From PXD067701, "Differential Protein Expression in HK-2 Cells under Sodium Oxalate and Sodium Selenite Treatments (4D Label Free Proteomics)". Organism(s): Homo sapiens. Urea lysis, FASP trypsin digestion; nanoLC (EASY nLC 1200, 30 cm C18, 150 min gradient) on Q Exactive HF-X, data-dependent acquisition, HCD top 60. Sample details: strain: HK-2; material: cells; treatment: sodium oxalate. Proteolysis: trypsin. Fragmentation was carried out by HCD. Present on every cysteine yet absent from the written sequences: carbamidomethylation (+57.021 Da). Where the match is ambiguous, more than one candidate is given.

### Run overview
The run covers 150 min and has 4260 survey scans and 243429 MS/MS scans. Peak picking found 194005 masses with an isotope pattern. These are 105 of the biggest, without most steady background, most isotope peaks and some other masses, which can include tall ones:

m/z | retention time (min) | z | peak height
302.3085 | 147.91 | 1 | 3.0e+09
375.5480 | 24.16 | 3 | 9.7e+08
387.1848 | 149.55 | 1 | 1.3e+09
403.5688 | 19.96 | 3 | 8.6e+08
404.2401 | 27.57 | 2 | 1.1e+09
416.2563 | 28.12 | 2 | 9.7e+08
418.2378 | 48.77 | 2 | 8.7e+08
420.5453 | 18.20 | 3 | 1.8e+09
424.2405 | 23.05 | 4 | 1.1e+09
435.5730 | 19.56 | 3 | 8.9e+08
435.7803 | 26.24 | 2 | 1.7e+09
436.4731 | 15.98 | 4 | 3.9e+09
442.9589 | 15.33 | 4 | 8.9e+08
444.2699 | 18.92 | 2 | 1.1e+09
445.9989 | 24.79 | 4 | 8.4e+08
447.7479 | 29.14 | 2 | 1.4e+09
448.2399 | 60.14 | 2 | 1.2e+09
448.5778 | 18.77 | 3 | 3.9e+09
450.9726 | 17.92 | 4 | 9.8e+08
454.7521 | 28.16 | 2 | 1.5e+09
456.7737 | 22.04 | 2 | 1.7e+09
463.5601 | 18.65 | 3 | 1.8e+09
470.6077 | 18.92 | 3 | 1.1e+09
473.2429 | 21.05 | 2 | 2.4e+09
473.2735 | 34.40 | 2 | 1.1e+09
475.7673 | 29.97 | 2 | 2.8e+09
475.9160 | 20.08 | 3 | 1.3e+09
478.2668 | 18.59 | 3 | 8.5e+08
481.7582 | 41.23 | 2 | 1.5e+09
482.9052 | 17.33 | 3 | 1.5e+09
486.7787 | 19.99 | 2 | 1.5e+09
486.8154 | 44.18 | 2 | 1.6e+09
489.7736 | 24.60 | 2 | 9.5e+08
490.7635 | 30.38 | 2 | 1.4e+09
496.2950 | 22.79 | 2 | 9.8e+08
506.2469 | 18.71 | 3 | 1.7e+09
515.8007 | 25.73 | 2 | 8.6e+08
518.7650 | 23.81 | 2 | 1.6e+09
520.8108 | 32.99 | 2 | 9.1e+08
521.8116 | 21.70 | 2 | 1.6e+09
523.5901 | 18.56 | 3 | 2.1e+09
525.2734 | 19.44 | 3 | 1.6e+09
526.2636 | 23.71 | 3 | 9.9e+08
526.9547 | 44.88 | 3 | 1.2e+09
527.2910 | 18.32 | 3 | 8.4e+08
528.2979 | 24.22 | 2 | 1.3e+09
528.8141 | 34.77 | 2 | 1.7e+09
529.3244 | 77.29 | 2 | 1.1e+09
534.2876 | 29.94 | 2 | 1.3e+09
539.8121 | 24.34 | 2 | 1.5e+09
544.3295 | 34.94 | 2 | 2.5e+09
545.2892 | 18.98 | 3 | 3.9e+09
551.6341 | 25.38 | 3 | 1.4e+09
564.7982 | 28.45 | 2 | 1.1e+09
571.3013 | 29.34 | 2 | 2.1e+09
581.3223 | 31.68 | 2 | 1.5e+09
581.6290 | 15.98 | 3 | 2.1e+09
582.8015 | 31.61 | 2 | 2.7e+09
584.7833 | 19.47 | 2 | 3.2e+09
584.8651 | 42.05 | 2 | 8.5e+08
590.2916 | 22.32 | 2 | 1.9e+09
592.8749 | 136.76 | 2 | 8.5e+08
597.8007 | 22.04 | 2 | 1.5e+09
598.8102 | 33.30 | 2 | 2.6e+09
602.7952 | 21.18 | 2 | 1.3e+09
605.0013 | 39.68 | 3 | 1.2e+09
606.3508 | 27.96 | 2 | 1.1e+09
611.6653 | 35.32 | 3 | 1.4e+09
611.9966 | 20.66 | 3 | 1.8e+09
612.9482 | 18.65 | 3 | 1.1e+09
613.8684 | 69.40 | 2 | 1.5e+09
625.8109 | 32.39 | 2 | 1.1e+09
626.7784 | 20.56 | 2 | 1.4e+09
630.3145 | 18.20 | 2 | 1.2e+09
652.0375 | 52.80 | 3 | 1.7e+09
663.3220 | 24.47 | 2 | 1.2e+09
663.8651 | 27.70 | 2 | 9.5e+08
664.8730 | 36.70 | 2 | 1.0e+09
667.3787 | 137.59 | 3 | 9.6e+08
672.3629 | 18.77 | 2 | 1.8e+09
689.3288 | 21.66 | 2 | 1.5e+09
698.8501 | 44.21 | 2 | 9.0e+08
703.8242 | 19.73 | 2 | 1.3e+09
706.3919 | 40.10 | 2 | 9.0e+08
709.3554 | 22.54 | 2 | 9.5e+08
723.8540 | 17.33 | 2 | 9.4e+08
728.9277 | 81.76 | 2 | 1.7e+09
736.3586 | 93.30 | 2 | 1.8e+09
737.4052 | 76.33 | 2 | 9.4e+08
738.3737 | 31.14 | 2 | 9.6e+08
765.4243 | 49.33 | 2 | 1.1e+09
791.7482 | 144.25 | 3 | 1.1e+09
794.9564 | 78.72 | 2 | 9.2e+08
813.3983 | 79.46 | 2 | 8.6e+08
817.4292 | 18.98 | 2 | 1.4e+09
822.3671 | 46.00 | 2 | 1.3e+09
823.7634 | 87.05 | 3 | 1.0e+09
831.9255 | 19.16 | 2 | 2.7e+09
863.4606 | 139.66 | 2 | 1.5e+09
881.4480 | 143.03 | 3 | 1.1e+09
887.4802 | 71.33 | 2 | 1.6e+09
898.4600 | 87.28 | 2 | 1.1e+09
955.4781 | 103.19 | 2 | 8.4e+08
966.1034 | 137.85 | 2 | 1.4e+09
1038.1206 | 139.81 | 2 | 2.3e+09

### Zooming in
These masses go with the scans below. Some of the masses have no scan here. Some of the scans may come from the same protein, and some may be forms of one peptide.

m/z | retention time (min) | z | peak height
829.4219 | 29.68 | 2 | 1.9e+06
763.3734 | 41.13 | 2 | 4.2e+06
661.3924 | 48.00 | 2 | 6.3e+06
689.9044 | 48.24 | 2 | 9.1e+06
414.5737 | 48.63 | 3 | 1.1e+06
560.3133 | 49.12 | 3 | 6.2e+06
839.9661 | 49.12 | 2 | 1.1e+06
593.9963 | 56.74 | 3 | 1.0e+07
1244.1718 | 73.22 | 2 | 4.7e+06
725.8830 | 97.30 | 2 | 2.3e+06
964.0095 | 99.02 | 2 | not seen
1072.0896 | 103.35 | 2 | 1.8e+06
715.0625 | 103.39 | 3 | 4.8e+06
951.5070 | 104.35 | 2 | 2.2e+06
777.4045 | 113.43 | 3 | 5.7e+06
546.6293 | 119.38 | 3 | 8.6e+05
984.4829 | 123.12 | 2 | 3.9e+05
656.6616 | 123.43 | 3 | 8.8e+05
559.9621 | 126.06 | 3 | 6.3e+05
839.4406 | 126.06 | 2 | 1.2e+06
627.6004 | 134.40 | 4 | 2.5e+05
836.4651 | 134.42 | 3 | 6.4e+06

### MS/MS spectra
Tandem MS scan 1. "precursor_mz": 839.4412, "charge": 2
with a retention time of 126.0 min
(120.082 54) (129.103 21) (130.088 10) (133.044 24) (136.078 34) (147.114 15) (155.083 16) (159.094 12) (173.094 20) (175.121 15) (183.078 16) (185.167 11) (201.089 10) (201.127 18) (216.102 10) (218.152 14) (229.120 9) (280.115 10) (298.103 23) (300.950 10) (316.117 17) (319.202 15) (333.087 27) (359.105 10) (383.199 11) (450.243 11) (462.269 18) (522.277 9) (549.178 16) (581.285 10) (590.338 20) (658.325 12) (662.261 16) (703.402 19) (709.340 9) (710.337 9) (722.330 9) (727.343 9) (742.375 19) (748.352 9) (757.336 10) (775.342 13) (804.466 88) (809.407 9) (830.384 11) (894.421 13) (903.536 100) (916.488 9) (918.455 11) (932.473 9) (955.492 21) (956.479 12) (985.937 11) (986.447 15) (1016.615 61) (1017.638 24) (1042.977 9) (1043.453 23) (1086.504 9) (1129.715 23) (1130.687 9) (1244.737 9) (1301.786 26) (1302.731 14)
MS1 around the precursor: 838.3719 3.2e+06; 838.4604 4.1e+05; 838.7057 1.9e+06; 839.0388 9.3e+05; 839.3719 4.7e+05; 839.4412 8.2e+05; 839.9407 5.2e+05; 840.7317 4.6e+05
Peptide call: DTCGDLLVTLQSLSR, probability 99%
Protein: BOS complex subunit NOMO1 (NOMO1, Q15155) (or a close relative)
Ions assigned: {"y1 +R": 175.121, "y4 +SLS": 462.269, "y5 +Q": 590.338, "y6 +L": 703.402, "y7 +T": 804.466, "y8 +V": 903.536, "y9 +L": 1016.615, "y10 +L": 1129.715, "y11 +D": 1244.737, "b5": 549.178, "b6 +L": 662.261, "b7 +L": 775.342, "b3-H2O": 359.105, "b7-H2O": 757.336, "immonium C(cam)": 133.044}

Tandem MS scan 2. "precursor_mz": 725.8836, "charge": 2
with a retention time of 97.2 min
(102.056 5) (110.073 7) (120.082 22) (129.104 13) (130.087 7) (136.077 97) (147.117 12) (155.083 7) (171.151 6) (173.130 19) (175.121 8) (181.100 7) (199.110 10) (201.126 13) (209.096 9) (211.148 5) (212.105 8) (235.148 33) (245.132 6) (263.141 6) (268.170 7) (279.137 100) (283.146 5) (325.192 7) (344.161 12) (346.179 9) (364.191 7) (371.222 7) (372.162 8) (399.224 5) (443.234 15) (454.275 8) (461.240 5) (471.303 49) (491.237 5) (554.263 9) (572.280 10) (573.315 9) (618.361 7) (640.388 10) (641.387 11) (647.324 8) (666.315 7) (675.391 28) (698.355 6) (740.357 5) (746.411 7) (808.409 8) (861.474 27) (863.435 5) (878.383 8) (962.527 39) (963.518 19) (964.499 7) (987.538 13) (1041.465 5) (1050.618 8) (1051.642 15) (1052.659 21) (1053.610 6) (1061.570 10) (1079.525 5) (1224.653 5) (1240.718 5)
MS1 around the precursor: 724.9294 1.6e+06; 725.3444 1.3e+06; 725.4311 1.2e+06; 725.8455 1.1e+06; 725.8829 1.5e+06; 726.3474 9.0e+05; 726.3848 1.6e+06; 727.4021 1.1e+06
Peptide call: EPYVTWGFPNLK, probability 99%
Protein: Ribosomal protein uL30-like (RPL7L1, Q6DKI1)
Ions assigned: {"y1 +K": 147.117, "y4 +PNL": 471.303, "y5 +F": 618.361, "y6 +G": 675.391, "y7 +W": 861.474, "y8 +T": 962.527, "y9 +V": 1061.570, "y10 +Y": 1224.653, "y1-H2O": 129.104, "y1-NH3": 130.087, "y4-NH3": 454.275, "b2-H2O": 209.096, "b3-H2O": 372.162, "b5-H2O": 572.280, "a1": 102.056, "a2": 199.110, "internal PNL": 325.192, "internal YVT-H2O": 346.179, "internal YVT": 364.191, "internal PYVTW": 647.324, "immonium F": 120.082, "immonium Y": 136.077}

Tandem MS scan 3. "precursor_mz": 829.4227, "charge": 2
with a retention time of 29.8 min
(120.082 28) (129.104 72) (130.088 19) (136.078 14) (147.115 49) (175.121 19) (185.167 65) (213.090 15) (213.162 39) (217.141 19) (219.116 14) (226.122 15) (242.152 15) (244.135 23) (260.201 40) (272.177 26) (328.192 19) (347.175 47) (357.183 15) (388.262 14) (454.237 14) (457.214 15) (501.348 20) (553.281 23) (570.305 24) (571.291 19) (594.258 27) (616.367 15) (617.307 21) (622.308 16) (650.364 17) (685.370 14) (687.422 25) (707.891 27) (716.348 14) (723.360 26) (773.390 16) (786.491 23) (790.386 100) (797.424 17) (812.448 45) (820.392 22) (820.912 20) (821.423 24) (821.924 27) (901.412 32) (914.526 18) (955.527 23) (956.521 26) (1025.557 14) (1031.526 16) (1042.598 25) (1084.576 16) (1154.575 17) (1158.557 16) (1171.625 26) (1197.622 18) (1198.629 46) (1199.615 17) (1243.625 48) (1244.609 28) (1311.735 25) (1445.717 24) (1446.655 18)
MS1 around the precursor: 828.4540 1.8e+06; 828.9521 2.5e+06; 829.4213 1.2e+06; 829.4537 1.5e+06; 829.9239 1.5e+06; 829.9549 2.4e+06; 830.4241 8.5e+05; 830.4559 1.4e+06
Peptide call: LVDSPDIQPVGTCEK, probability 99%
Protein: Sex comb on midleg-like protein 2 (SCML2, Q9UQR0)
Ions assigned: {"y1 +K": 147.115, "y5": 594.258, "y7 +PV": 790.386, "y9 +IQ": 1031.526, "y11 +PD": 1243.625, "y11 2+": 622.308, "b2 +LV": 213.162, "b3 +D": 328.192, "y1-H2O": 129.104, "y1-NH3": 130.088, "y8-NH3": 901.412, "a2": 185.167, "precursor-NH3 2+": 820.912, "internal DIQ": 357.183, "internal PDIQ": 454.237}

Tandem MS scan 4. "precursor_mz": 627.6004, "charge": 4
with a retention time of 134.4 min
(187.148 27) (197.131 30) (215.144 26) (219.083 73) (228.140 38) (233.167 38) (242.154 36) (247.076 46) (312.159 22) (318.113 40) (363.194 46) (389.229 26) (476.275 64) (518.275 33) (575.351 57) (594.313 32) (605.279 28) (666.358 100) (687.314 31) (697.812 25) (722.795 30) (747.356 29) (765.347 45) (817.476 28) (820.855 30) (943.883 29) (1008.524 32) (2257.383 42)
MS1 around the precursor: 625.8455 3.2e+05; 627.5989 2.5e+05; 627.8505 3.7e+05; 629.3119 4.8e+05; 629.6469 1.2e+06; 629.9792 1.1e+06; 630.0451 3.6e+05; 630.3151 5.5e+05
Peptide call: AGLFLEGQIHPELEGVEIVISEK, probability 60%
Protein: BOS complex subunit NOMO1 (NOMO1, Q15155) (or a close relative), if the peptide is right
Ions assigned: {"y3 +SEK": 363.194, "y4 +I": 476.275, "y5 +V": 575.351, "y7 +EI": 817.476, "b3 +AGL": 242.154, "b4 +F": 389.229}

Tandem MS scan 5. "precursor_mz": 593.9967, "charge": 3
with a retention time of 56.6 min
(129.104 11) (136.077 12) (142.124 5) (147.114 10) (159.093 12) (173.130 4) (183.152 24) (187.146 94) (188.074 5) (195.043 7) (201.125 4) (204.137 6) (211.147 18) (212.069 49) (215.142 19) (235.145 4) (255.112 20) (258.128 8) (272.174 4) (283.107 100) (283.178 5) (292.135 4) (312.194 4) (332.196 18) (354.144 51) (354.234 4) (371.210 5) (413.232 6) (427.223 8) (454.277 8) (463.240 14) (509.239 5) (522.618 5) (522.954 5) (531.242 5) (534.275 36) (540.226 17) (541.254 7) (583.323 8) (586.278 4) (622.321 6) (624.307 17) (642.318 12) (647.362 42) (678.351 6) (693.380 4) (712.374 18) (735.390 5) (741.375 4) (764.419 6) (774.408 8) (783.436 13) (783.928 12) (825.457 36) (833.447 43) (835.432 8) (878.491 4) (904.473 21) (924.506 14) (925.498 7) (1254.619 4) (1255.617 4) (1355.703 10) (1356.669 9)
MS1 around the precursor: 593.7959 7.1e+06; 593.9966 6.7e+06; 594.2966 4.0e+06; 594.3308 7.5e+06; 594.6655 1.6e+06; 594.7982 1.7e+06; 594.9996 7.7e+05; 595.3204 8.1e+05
Peptide call: TIPLTDNTVIEEHLGK, probability 99%
Protein: Ribosomal protein uL30-like (RPL7L1, Q6DKI1)
Ions assigned: {"y1 +K": 147.114, "y2 +G": 204.137, "y4 +HL": 454.277, "y5 +E": 583.323, "y6 +E": 712.374, "y7 +I": 825.457, "y7 2+": 413.232, "y12": 1355.703, "y12 2+": 678.351, "y14 3+ +PL": 522.618, "b2 +TI": 215.142, "b3 +P": 312.194, "y1-H2O": 129.104, "y14-H2O 2+": 774.408, "a2": 187.146, "internal PLTD": 427.223, "internal IEEH": 509.239, "internal PLTDNT": 642.318, "y14 3+ isotope": 522.954}

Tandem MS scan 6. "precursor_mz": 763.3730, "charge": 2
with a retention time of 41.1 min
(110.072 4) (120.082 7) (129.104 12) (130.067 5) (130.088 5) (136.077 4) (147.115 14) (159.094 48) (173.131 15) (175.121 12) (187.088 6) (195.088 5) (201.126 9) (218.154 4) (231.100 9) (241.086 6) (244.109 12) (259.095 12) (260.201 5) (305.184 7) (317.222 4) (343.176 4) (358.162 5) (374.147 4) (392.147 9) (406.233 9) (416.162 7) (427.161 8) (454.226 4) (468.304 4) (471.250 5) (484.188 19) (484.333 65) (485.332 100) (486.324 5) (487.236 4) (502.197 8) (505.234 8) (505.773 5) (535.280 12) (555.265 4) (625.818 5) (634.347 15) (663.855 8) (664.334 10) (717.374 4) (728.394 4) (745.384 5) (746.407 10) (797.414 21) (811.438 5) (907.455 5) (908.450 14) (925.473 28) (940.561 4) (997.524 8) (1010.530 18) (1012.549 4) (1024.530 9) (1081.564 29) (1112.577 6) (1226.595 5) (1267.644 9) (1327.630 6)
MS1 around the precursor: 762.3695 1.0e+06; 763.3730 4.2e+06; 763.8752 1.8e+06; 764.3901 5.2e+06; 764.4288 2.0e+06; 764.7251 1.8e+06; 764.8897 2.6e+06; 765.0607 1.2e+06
Peptide call: EEWGVQYVETSAK, probability 99%
Protein: Ras-related protein Ral-B (RALB, P11234)
Ions assigned: {"y1 +K": 147.115, "y2 +A": 218.154, "y3 +S": 305.184, "y4 +T": 406.233, "y5 +E": 535.280, "y6 +V": 634.347, "y7 +Y": 797.414, "y8 +Q": 925.473, "y9 +V": 1024.530, "y10 +G": 1081.564, "y11 +W": 1267.644, "b2 +EE": 259.095, "b4 +WG": 502.197, "y1-H2O": 129.104, "y1-NH3": 130.088, "y2-NH3": 201.126, "y8-H2O": 907.455, "y8-NH3": 908.450, "y11-NH3 2+": 625.818, "b2-H2O": 241.086, "b3-H2O": 427.161, "b4-H2O": 484.188, "a2": 231.100, "internal WG": 244.109, "immonium Y": 136.077, "immonium W": 159.094}

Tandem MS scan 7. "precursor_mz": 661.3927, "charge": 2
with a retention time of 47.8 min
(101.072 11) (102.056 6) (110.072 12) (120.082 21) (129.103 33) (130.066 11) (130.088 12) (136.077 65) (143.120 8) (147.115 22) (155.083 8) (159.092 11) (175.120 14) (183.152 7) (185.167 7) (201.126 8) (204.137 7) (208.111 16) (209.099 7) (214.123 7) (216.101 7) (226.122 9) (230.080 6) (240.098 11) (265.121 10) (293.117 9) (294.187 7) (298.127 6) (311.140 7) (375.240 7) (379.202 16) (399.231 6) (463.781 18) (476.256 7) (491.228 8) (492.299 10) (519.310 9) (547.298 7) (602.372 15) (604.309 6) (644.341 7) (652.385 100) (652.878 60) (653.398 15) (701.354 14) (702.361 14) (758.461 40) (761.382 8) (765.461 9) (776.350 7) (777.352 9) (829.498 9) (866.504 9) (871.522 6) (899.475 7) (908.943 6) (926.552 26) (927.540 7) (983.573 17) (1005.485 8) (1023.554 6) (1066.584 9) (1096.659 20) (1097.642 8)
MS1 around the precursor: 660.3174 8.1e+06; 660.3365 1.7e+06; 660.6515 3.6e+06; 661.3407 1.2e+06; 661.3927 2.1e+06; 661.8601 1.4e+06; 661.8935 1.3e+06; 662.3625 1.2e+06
Peptide call: QPLGPAGVQVSLR, probability 99%
Protein: BOS complex subunit NOMO1 (NOMO1, Q15155) (or a close relative)
Ions assigned: {"y1 +R": 175.120, "y3 +SL": 375.240, "y5 +QV": 602.372, "y7 +GV": 758.461, "y8 +A": 829.498, "y9 +P": 926.552, "y9 2+": 463.781, "y10 +G": 983.573, "y11 +L": 1096.659, "b2 +QP": 226.122, "b2-H2O": 208.111, "b4-NH3": 379.202, "b5-NH3": 476.256, "b6-NH3": 547.298, "a1": 101.072, "precursor-H2O 2+": 652.385, "precursor-NH3 2+": 652.878, "internal GP": 155.083, "internal SL": 201.126}

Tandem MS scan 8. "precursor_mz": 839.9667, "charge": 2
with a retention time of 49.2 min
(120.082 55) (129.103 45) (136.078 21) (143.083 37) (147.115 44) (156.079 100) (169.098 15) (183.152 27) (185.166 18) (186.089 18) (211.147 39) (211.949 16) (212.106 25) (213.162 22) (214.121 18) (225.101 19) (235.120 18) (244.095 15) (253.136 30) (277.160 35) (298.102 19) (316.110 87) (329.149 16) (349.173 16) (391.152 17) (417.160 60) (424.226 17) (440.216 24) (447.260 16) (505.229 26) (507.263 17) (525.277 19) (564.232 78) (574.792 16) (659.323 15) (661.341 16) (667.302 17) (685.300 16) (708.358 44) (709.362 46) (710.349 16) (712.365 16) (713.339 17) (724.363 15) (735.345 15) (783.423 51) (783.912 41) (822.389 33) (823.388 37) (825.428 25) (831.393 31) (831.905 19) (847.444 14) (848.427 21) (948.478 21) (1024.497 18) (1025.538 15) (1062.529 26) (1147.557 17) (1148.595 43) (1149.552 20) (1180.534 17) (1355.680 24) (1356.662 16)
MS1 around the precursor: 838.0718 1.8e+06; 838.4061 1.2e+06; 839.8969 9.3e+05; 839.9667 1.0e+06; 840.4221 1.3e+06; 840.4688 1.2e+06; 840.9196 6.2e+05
Relative to scan 5, this peptide measures about 101.05 Da lighter. Recurring here: scan 5's y1, y6 and y12. Shifted by that mass: that scan's b3 to 211.147 (b2 here).
Peptide call: IPLTDNTVIEEHLGK, probability 55%
Protein: Ribosomal protein uL30-like (RPL7L1, Q6DKI1), if the peptide is right
Ions assigned: {"y1 +K": 147.115, "y6": 712.365, "y12": 1355.680, "y14 2+ +PL": 783.423, "b2 +IP": 211.147, "y1-H2O": 129.103, "a2": 183.152}

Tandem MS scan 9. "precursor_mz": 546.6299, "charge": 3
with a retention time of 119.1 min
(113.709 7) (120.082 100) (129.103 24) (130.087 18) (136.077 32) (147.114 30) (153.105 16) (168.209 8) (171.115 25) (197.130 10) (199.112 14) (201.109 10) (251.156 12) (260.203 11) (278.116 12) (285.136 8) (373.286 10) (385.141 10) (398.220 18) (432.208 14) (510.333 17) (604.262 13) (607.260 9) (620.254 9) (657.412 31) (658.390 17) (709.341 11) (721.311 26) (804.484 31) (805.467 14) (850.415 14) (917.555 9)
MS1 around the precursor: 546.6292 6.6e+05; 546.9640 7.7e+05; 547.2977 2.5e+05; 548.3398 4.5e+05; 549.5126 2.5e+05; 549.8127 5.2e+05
Peptide call: TPMNYNIFFHLLK, probability 99%
Protein: Dimethyladenosine transferase 2, mitochondrial (TFB2M, Q9H5Q4)
Ions assigned: {"y1 +K": 147.114, "y2 +L": 260.203, "y3 +L": 373.286, "y5 +FH": 657.412, "y6 +F": 804.484, "y7 +I": 917.555, "b2 +TP": 199.112, "b5 +MNY": 607.260, "b6 +N": 721.311, "y1-H2O": 129.103, "y1-NH3": 130.087, "a2": 171.115, "internal NY": 278.116, "internal FH": 285.136, "internal FHL": 398.220, "internal FFH": 432.208, "internal PMNYN": 620.254, "immonium F": 120.082, "immonium Y": 136.077}

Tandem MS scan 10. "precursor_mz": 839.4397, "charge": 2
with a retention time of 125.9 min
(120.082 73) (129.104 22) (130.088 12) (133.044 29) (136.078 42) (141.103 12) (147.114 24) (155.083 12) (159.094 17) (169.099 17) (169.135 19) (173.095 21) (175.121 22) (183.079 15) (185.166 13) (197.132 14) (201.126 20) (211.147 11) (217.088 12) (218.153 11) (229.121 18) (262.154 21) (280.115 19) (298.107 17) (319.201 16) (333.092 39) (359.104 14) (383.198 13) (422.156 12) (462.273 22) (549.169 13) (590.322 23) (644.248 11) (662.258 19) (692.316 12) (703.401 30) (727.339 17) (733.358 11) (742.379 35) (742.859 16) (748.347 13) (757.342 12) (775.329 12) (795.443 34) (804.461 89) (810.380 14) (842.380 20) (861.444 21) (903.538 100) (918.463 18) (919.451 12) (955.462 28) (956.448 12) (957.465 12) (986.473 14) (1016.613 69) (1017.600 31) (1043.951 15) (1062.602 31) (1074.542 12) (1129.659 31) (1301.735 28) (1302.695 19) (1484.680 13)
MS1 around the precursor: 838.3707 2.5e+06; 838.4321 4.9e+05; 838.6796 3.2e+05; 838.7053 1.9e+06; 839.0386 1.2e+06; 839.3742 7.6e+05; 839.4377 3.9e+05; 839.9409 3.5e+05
The same precursor as scan 1 and at about the same time. Shared peaks include scan 1's b5, b7, y1, y4, y6, y7, y8 and y9.
Peptide call: DTCGDLLVTLQSLSR, probability 99%
Protein: BOS complex subunit NOMO1 (NOMO1, Q15155) (or a close relative)
Ions assigned: {"y1 +R": 175.121, "y2 +S": 262.154, "y4 +SL": 462.273, "y5 +Q": 590.322, "y6 +L": 703.401, "y7 +T": 804.461, "y8 +V": 903.538, "y9 +L": 1016.613, "y12 +GDL": 1301.735, "b5": 549.169, "b7 +LL": 775.329, "b3-H2O": 359.104, "immonium C(cam)": 133.044}

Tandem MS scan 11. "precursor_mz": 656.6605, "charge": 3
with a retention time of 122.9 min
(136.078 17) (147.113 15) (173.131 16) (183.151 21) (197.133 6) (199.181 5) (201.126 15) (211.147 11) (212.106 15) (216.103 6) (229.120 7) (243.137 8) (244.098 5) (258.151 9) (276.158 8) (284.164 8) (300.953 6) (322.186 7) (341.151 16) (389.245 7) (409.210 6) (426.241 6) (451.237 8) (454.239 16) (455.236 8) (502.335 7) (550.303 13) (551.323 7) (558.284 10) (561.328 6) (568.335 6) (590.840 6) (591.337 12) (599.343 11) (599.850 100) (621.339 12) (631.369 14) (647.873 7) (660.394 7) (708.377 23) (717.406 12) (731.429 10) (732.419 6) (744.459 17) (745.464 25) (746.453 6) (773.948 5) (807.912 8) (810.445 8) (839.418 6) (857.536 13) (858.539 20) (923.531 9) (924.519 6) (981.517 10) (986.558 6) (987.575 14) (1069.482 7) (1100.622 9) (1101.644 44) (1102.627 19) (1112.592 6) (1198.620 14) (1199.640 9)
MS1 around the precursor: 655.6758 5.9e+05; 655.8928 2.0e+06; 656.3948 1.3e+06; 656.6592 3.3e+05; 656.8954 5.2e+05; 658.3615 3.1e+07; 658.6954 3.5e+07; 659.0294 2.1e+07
Peptide call: SLEVEVLEDDMSAVEFR, probability 90%
Protein: BOS complex subunit NOMO1 (NOMO1, Q15155)
Ions assigned: {"y2 +FR": 322.186, "y3 +E": 451.237, "y4 +V": 550.303, "y5 +A": 621.339, "y6 +S": 708.377, "y7 +M": 839.418, "y9 +DD": 1069.482, "b2 +SL": 201.126, "b5 +EVE": 558.284, "a2": 173.131}

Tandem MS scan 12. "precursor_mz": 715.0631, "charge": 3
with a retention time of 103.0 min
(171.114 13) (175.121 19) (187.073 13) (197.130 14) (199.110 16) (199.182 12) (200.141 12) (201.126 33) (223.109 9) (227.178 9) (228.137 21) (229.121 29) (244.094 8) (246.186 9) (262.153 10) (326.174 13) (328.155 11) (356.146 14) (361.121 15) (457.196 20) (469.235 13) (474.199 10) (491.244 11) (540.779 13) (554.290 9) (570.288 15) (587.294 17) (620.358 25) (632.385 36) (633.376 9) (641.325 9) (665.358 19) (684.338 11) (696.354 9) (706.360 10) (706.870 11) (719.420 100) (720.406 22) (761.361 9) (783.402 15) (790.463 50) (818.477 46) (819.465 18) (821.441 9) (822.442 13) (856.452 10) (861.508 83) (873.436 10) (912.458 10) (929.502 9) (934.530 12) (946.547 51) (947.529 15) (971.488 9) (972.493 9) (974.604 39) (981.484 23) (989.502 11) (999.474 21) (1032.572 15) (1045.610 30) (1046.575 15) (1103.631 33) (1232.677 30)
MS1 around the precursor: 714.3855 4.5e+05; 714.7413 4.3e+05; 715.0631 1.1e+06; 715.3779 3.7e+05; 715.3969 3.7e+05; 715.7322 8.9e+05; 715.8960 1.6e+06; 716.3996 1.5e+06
Peptide call: ILCEAPVESVVQVSGTVISR, probability 99%
Protein: Aspartate--tRNA ligase, mitochondrial (DARS2, Q6PI48)
Ions assigned: {"y1 +R": 175.121, "y2 +S": 262.153, "y6": 632.385, "y7 +S": 719.420, "y8 +V": 818.477, "y9 +Q": 946.547, "y10 +V": 1045.610, "b2 +IL": 227.178, "b5 +CEA": 587.294, "b6 +P": 684.338, "b7 +V": 783.402, "b8 +E": 912.458, "b9 +S": 999.474, "y9-NH3": 929.502, "b9-H2O": 981.484, "a2": 199.182, "internal PVE": 326.174, "internal CEA": 361.121}

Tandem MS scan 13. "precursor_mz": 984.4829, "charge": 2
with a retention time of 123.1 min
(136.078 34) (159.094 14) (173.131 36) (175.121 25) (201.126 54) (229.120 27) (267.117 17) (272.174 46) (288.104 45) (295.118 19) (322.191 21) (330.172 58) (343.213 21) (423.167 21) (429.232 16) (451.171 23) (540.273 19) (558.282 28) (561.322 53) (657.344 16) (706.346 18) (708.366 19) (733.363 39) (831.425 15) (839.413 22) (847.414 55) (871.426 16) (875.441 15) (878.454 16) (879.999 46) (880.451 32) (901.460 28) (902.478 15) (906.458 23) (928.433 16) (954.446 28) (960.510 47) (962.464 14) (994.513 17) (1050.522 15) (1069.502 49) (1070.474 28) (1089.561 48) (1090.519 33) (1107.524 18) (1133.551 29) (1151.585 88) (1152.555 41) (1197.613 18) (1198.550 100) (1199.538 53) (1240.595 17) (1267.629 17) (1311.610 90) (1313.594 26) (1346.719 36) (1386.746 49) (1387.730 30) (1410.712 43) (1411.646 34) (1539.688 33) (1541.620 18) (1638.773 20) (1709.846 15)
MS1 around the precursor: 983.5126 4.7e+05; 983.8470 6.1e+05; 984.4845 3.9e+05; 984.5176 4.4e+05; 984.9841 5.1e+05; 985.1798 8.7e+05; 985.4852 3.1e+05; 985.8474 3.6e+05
The same neutral mass as scan 11, at another charge and at about the same time. Recurring here: that scan's b2, b5, y2, y6 and y7.
Peptide call: SLEVEVLEDDMSAVEFR, probability 99%
Protein: BOS complex subunit NOMO1 (NOMO1, Q15155)
Ions assigned: {"y1 +R": 175.121, "y2 +F": 322.191, "y6": 708.366, "y7 +M": 839.413, "y8 +D": 954.446, "y11 +LED": 1311.610, "y13 +EV": 1539.688, "y14 +V": 1638.773, "b2 +SL": 201.126, "b3 +E": 330.172, "b4 +V": 429.232, "b5 +E": 558.282, "b6 +V": 657.344, "b5-H2O": 540.273, "a2": 173.131}

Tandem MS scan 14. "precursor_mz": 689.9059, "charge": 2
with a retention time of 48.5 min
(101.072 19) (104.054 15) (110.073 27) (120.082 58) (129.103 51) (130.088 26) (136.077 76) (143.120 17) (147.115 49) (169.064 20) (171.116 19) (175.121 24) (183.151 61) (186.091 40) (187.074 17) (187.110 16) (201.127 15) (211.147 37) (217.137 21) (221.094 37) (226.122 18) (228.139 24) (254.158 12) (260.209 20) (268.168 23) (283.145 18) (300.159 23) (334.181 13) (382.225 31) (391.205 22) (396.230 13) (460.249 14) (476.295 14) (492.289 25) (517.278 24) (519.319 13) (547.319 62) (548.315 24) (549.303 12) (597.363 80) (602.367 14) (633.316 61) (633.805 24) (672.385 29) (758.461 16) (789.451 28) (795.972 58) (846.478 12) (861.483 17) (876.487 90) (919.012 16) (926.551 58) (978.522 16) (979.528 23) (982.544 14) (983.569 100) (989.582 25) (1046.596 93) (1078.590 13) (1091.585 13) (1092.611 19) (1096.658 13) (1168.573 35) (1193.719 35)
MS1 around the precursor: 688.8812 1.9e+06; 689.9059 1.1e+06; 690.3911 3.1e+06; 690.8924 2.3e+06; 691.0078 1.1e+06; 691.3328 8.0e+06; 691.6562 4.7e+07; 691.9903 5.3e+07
Compared with scan 7, the neutral mass is about 57.03 Da heavier. The peaks in common include that scan's y1, y5, y7, y9, y10 and y11. Shifted by that mass, divided by the ion's charge: scan 7's b2 to 283.145 (b3 here), y9 2+ to 492.289 (y10 2+ here).
Peptide call: GQPLGPAGVQVSLR, probability 99%
Protein: BOS complex subunit NOMO1 (NOMO1, Q15155) (or a close relative)
Ions assigned: {"y1 +R": 175.121, "y5": 602.367, "y7 +GV": 758.461, "y9 +PA": 926.551, "y10 +G": 983.569, "y10 2+": 492.289, "y11 +L": 1096.658, "y12 +P": 1193.719, "y12 2+": 597.363, "b2 +GQ": 186.091, "b3 +P": 283.145, "b4 +L": 396.230, "b12": 1091.585, "b2-NH3": 169.064, "internal GPA": 226.122, "internal PLG": 268.168, "immonium Q": 101.072}

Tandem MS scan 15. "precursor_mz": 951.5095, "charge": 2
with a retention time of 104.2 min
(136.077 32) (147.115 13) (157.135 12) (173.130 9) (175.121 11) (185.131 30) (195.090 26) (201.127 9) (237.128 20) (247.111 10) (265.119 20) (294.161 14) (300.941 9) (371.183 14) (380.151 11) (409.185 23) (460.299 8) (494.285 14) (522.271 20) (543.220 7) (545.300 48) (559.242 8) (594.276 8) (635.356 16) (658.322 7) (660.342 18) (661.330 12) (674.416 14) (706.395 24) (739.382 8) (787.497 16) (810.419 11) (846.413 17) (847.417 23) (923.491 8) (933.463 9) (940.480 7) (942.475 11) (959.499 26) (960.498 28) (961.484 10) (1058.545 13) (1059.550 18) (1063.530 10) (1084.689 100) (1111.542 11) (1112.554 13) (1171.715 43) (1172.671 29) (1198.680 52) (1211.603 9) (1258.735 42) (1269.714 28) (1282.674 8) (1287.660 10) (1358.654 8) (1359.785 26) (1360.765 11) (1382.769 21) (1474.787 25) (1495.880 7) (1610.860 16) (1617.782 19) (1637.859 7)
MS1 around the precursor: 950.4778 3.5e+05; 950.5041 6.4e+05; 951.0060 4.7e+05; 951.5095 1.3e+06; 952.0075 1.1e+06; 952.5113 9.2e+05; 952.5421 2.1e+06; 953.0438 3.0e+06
Peptide call: YTYDTSSPSILTLTAIR, probability 99%
Protein: BOS complex subunit NOMO1 (NOMO1, Q15155) (or a close relative)
Ions assigned: {"y1 +R": 175.121, "y6": 674.416, "y7 +L": 787.497, "y10 +PSI": 1084.689, "y11 +S": 1171.715, "y12 +S": 1258.735, "y13 +T": 1359.785, "y14 +D": 1474.787, "y15 +Y": 1637.859, "b2 +YT": 265.119, "y15-H2O 2+": 810.419, "b2-H2O": 247.111, "a2": 237.128, "precursor-H2O 2+": 942.475, "immonium Y": 136.077}

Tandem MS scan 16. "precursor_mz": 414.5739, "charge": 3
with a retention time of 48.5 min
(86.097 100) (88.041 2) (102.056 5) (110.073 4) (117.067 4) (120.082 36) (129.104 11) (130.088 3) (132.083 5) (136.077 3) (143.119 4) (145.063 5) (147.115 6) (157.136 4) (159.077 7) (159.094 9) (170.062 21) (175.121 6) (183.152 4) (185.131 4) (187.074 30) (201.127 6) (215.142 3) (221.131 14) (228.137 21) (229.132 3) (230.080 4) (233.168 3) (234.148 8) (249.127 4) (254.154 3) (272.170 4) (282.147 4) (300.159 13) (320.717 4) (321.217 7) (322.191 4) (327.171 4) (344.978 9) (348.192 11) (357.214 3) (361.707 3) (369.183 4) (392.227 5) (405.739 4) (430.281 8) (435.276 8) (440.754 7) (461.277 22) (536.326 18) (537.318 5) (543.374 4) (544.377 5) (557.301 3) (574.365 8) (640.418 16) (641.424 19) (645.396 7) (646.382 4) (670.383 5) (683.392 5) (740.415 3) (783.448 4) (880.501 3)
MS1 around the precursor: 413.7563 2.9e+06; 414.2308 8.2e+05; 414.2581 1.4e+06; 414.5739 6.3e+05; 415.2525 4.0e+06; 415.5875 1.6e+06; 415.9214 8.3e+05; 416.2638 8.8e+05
Peptide call: TFIPHLESLGK, probability 99%
Protein: Dimethyladenosine transferase 2, mitochondrial (TFB2M, Q9H5Q4)
Ions assigned: {"y1 +K": 147.115, "y6": 646.382, "y7 +H": 783.448, "y7 2+": 392.227, "y8 +P": 880.501, "y8 2+": 440.754, "b2 +TF": 249.127, "y1-H2O": 129.104, "y1-NH3": 130.088, "a2": 221.131, "immonium L/I": 86.097, "immonium E": 102.056, "immonium H": 110.073, "immonium F": 120.082}
Apparently also in the isolation window: LKDLEALLNSK (3+, m/z 415.25): y2 234.148, y3 348.192, y4 461.277, y5 574.365, b6 670.383

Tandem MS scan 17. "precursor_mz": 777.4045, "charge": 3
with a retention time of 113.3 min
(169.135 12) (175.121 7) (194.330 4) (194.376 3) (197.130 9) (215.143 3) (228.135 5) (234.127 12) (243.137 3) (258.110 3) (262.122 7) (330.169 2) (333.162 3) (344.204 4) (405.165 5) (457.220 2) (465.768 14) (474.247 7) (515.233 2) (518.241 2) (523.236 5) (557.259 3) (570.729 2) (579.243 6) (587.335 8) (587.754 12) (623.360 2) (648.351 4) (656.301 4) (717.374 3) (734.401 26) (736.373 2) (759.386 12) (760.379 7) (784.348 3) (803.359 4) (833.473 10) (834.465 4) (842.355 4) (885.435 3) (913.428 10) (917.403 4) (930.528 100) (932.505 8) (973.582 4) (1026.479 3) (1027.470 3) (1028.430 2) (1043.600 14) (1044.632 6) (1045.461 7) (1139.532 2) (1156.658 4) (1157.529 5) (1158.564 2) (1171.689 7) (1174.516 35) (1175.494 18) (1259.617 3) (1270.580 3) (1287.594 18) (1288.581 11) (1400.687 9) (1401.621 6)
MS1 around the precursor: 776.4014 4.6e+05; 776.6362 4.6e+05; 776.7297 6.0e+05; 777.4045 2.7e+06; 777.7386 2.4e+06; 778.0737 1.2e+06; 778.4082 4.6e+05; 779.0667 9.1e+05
Peptide call: NFAADHFNQEILPVFLNANR, probability 99%
Protein: Aspartate--tRNA ligase, mitochondrial (DARS2, Q6PI48)
Ions assigned: {"y1 +R": 175.121, "y4 +NAN": 474.247, "y5 +L": 587.335, "y6 +F": 734.401, "y7 +V": 833.473, "y8 +P": 930.528, "y8 2+": 465.768, "b2 +NF": 262.122, "b3 +A": 333.162, "b7": 803.359, "b8 +N": 917.403, "b9 +Q": 1045.461, "b9 2+": 523.236, "b10 +E": 1174.516, "b10 2+": 587.754, "b11 +I": 1287.594, "b12 +L": 1400.687, "y4-NH3": 457.220, "y6-NH3": 717.374, "b9-NH3": 1028.430, "b10-NH3 2+": 579.243, "a2": 234.127, "internal PV-CO": 169.135, "internal PV": 197.130, "internal EI-CO": 215.143, "internal EI": 243.137, "internal QE": 258.110, "internal PVF": 344.204}

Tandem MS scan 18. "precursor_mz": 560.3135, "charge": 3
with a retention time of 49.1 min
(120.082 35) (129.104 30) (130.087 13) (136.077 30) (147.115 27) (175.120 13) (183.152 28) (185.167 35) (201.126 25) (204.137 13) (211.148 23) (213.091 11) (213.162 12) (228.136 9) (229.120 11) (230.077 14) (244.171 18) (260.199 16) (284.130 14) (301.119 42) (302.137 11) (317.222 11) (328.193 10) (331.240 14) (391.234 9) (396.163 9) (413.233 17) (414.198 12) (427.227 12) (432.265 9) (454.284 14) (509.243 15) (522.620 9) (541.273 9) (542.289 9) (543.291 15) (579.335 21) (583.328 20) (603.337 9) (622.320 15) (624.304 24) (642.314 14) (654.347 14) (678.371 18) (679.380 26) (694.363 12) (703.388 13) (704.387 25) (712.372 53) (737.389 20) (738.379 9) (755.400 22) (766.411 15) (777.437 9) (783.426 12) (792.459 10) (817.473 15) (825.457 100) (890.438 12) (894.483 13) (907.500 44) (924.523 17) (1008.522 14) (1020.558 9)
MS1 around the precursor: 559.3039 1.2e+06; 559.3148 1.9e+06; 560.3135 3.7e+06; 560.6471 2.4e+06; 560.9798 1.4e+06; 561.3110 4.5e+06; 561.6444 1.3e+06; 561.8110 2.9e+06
Compared with scan 5, the neutral mass is about 101.05 Da lighter. Recurring here: scan 5's y1, y2, y4, y5, y6, y7, y7 2+ and y14 3+. Moved by the same mass: scan 5's b3 to 211.148 (b2 here).
Peptide call: IPLTDNTVIEEHLGK, probability 99%
Protein: Ribosomal protein uL30-like (RPL7L1, Q6DKI1)
Ions assigned: {"y1 +K": 147.115, "y2 +G": 204.137, "y3 +L": 317.222, "y4 +H": 454.284, "y5 +E": 583.328, "y6 +E": 712.372, "y7 +I": 825.457, "y7 2+": 413.233, "y8 +V": 924.523, "y14 2+": 783.426, "y14 3+": 522.620, "b2 +IP": 211.148, "b6": 654.347, "b7 +T": 755.400, "y1-H2O": 129.104, "y1-NH3": 130.087, "y6-H2O": 694.363, "y8-NH3": 907.500, "b7-H2O": 737.389, "b7-NH3": 738.379, "a2": 183.152, "internal VI-CO": 185.167, "internal TV": 201.126, "internal VI": 213.162, "internal PLTD": 427.227, "internal IEEH": 509.243, "internal PLTDNT": 642.314}

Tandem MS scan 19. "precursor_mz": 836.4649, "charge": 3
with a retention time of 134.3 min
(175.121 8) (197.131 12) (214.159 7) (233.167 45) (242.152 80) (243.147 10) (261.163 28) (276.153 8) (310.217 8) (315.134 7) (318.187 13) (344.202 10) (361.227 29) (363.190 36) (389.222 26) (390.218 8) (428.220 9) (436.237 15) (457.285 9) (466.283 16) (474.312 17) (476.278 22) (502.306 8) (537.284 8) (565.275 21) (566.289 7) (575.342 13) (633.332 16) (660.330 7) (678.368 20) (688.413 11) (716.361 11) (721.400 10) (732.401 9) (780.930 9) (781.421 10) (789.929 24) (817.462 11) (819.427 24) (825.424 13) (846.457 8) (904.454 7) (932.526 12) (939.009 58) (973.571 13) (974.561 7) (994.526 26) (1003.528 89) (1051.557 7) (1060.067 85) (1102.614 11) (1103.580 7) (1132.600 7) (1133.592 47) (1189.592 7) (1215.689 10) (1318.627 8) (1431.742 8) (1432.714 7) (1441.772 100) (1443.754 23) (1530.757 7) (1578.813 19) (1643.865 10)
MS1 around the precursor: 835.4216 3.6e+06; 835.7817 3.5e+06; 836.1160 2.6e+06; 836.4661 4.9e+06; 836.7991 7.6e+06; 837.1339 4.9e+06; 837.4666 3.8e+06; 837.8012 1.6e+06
Peptide call: AGLFLEGQIHPELEGVEIVISEK, probability 99%
Protein: BOS complex subunit NOMO1 (NOMO1, Q15155) (or a close relative)
Ions assigned: {"y2 +EK": 276.153, "y3 +S": 363.190, "y4 +I": 476.278, "y5 +V": 575.342, "y6 +I": 688.413, "y7 +E": 817.462, "y9 +GV": 973.571, "y10 +E": 1102.614, "y11 +L": 1215.689, "y13 +PE": 1441.772, "y13 2+": 721.400, "y14 +H": 1578.813, "y14 2+": 789.929, "y15 2+ +I": 846.457, "y17 2+ +GQ": 939.009, "y18 2+ +E": 1003.528, "y19 2+ +L": 1060.067, "y20 2+ +F": 1133.592, "b3 +AGL": 242.152, "b4 +F": 389.222, "b5 +L": 502.306, "y14-H2O 2+": 780.930, "y14-NH3 2+": 781.421, "y18-H2O 2+": 994.526, "y19-NH3 2+": 1051.557, "a3": 214.159, "a4": 361.227, "a5": 474.312, "internal LF-CO": 233.167, "internal LF": 261.163, "internal EGQ": 315.134}

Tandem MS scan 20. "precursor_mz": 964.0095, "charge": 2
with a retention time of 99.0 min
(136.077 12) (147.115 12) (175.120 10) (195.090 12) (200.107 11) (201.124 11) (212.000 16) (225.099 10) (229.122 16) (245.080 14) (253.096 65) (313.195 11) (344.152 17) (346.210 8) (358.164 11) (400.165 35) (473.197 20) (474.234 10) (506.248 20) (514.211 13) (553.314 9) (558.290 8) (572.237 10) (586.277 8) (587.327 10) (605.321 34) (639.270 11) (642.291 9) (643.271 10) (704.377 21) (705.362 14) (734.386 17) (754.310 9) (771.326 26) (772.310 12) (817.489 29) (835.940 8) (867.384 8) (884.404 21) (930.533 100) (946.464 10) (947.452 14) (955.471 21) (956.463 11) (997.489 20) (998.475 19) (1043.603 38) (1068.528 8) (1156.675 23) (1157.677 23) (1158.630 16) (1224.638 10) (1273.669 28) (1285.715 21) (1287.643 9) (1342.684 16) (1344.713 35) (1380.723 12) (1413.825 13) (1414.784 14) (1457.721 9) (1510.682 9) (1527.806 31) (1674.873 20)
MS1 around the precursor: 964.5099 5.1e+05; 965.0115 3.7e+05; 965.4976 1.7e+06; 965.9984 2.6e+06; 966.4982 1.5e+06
Against scan 17, this peptide measures about 403.19 Da lighter. The peaks in common include scan 17's y1, y5, y6 and y8. Shifted by that mass: that scan's b7 to 400.165 (b3 here), b8 to 514.211 (b4 here), b11 to 884.404 (b7 here), b12 to 997.489 (b8 here).
Peptide call: DHFNQEILPVFLNANR, probability 99%
Protein: Aspartate--tRNA ligase, mitochondrial (DARS2, Q6PI48)
Ions assigned: {"y1 +R": 175.120, "y4 +NAN": 474.234, "y5 +L": 587.327, "y6 +F": 734.386, "y8 +PV": 930.533, "y9 +L": 1043.603, "y10 +I": 1156.675, "y11 +E": 1285.715, "y13 +NQ": 1527.806, "y14 +F": 1674.873, "b2 +DH": 253.096, "b3 +F": 400.165, "b4 +N": 514.211, "b7 +QEI": 884.404, "b8 +L": 997.489, "a2": 225.099, "precursor-NH3 2+": 955.471, "y10 isotope": 1157.677}

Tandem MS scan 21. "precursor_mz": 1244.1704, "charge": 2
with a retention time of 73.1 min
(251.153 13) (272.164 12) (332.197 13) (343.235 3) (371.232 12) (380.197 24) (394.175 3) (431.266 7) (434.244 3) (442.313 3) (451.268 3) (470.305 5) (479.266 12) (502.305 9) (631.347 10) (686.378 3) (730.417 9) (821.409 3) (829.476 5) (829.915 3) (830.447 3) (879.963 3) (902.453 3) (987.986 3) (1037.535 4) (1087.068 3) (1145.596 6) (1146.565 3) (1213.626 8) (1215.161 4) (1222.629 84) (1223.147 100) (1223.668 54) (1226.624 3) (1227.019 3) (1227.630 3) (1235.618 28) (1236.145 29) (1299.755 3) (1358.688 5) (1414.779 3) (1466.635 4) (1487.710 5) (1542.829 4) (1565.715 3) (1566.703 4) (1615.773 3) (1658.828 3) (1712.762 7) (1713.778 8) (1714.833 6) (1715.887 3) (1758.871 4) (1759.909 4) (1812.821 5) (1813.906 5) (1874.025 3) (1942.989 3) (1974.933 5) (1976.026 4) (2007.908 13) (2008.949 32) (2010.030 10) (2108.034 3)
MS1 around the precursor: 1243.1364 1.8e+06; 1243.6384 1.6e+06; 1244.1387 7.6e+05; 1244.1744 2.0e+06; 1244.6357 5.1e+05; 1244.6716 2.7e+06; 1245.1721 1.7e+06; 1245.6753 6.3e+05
Peptide call: WFVLRQGQIMYYKSPSDVIR isolated at M+1, probability 40%
Protein: Pleckstrin homology domain-containing family H member 1 (PLEKHH1, Q9ULM0), if the peptide is right
Ions assigned: {"y4": 502.305, "y6 +PS": 686.378, "y10": 1227.630, "y11 +M": 1358.688}

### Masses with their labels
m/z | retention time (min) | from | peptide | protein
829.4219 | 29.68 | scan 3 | LVDSPDIQPVGTCEK | SCML2
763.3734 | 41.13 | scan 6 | EEWGVQYVETSAK | RALB
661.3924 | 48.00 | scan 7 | QPLGPAGVQVSLR | NOMO1 (or a close relative)
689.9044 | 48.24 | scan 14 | GQPLGPAGVQVSLR | NOMO1 (or a close relative)
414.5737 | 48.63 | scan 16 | TFIPHLESLGK | TFB2M
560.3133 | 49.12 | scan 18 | IPLTDNTVIEEHLGK | RPL7L1
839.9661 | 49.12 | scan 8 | IPLTDNTVIEEHLGK (uncertain) | RPL7L1, if the peptide is right
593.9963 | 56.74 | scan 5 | TIPLTDNTVIEEHLGK | RPL7L1
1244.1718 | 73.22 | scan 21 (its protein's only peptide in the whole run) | WFVLRQGQIMYYKSPSDVIR isolated at M+1 (only a guess) | PLEKHH1, if the peptide is right (rests on one peptide)
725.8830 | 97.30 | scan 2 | EPYVTWGFPNLK | RPL7L1
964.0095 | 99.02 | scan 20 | DHFNQEILPVFLNANR | DARS2
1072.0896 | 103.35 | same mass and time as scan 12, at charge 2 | ILCEAPVESVVQVSGTVISR | DARS2
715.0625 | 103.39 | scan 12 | ILCEAPVESVVQVSGTVISR | DARS2
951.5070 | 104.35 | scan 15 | YTYDTSSPSILTLTAIR | NOMO1 (or a close relative)
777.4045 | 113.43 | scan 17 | NFAADHFNQEILPVFLNANR | DARS2
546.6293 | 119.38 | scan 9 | TPMNYNIFFHLLK | TFB2M
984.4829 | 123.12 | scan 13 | SLEVEVLEDDMSAVEFR | NOMO1
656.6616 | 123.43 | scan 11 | SLEVEVLEDDMSAVEFR | NOMO1
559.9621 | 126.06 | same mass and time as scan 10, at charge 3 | DTCGDLLVTLQSLSR | NOMO1 (or a close relative)
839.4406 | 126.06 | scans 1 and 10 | DTCGDLLVTLQSLSR | NOMO1 (or a close relative)
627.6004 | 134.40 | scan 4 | AGLFLEGQIHPELEGVEIVISEK (uncertain) | NOMO1 (or a close relative), if the peptide is right
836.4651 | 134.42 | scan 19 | AGLFLEGQIHPELEGVEIVISEK | NOMO1 (or a close relative)

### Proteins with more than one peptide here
- Scans 1, 7, 10, 11, 13, 14, 15 and 19: 6 peptides of BOS complex subunit NOMO1 (NOMO1, Q15155). These scans cover residues 139-152, 513-527, 570-586, 649-665 and 799-821 of its 1222 residues. 5 of the peptides could also come from a close relative. Scan 4 may belong here too.
- Scans 2, 5 and 18: 3 peptides of Ribosomal protein uL30-like (RPL7L1, Q6DKI1). These scans cover residues 144-155 and 173-188 of its 255 residues. Scan 8 may belong here too.
- Scans 9 and 16: 2 peptides of Dimethyladenosine transferase 2, mitochondrial (TFB2M, Q9H5Q4). These scans cover residues 128-138 and 313-325 of its 396 residues.
- Scans 12, 17 and 20: 3 peptides of Aspartate--tRNA ligase, mitochondrial (DARS2, Q6PI48). These scans cover residues 106-125 and 389-408 of its 645 residues.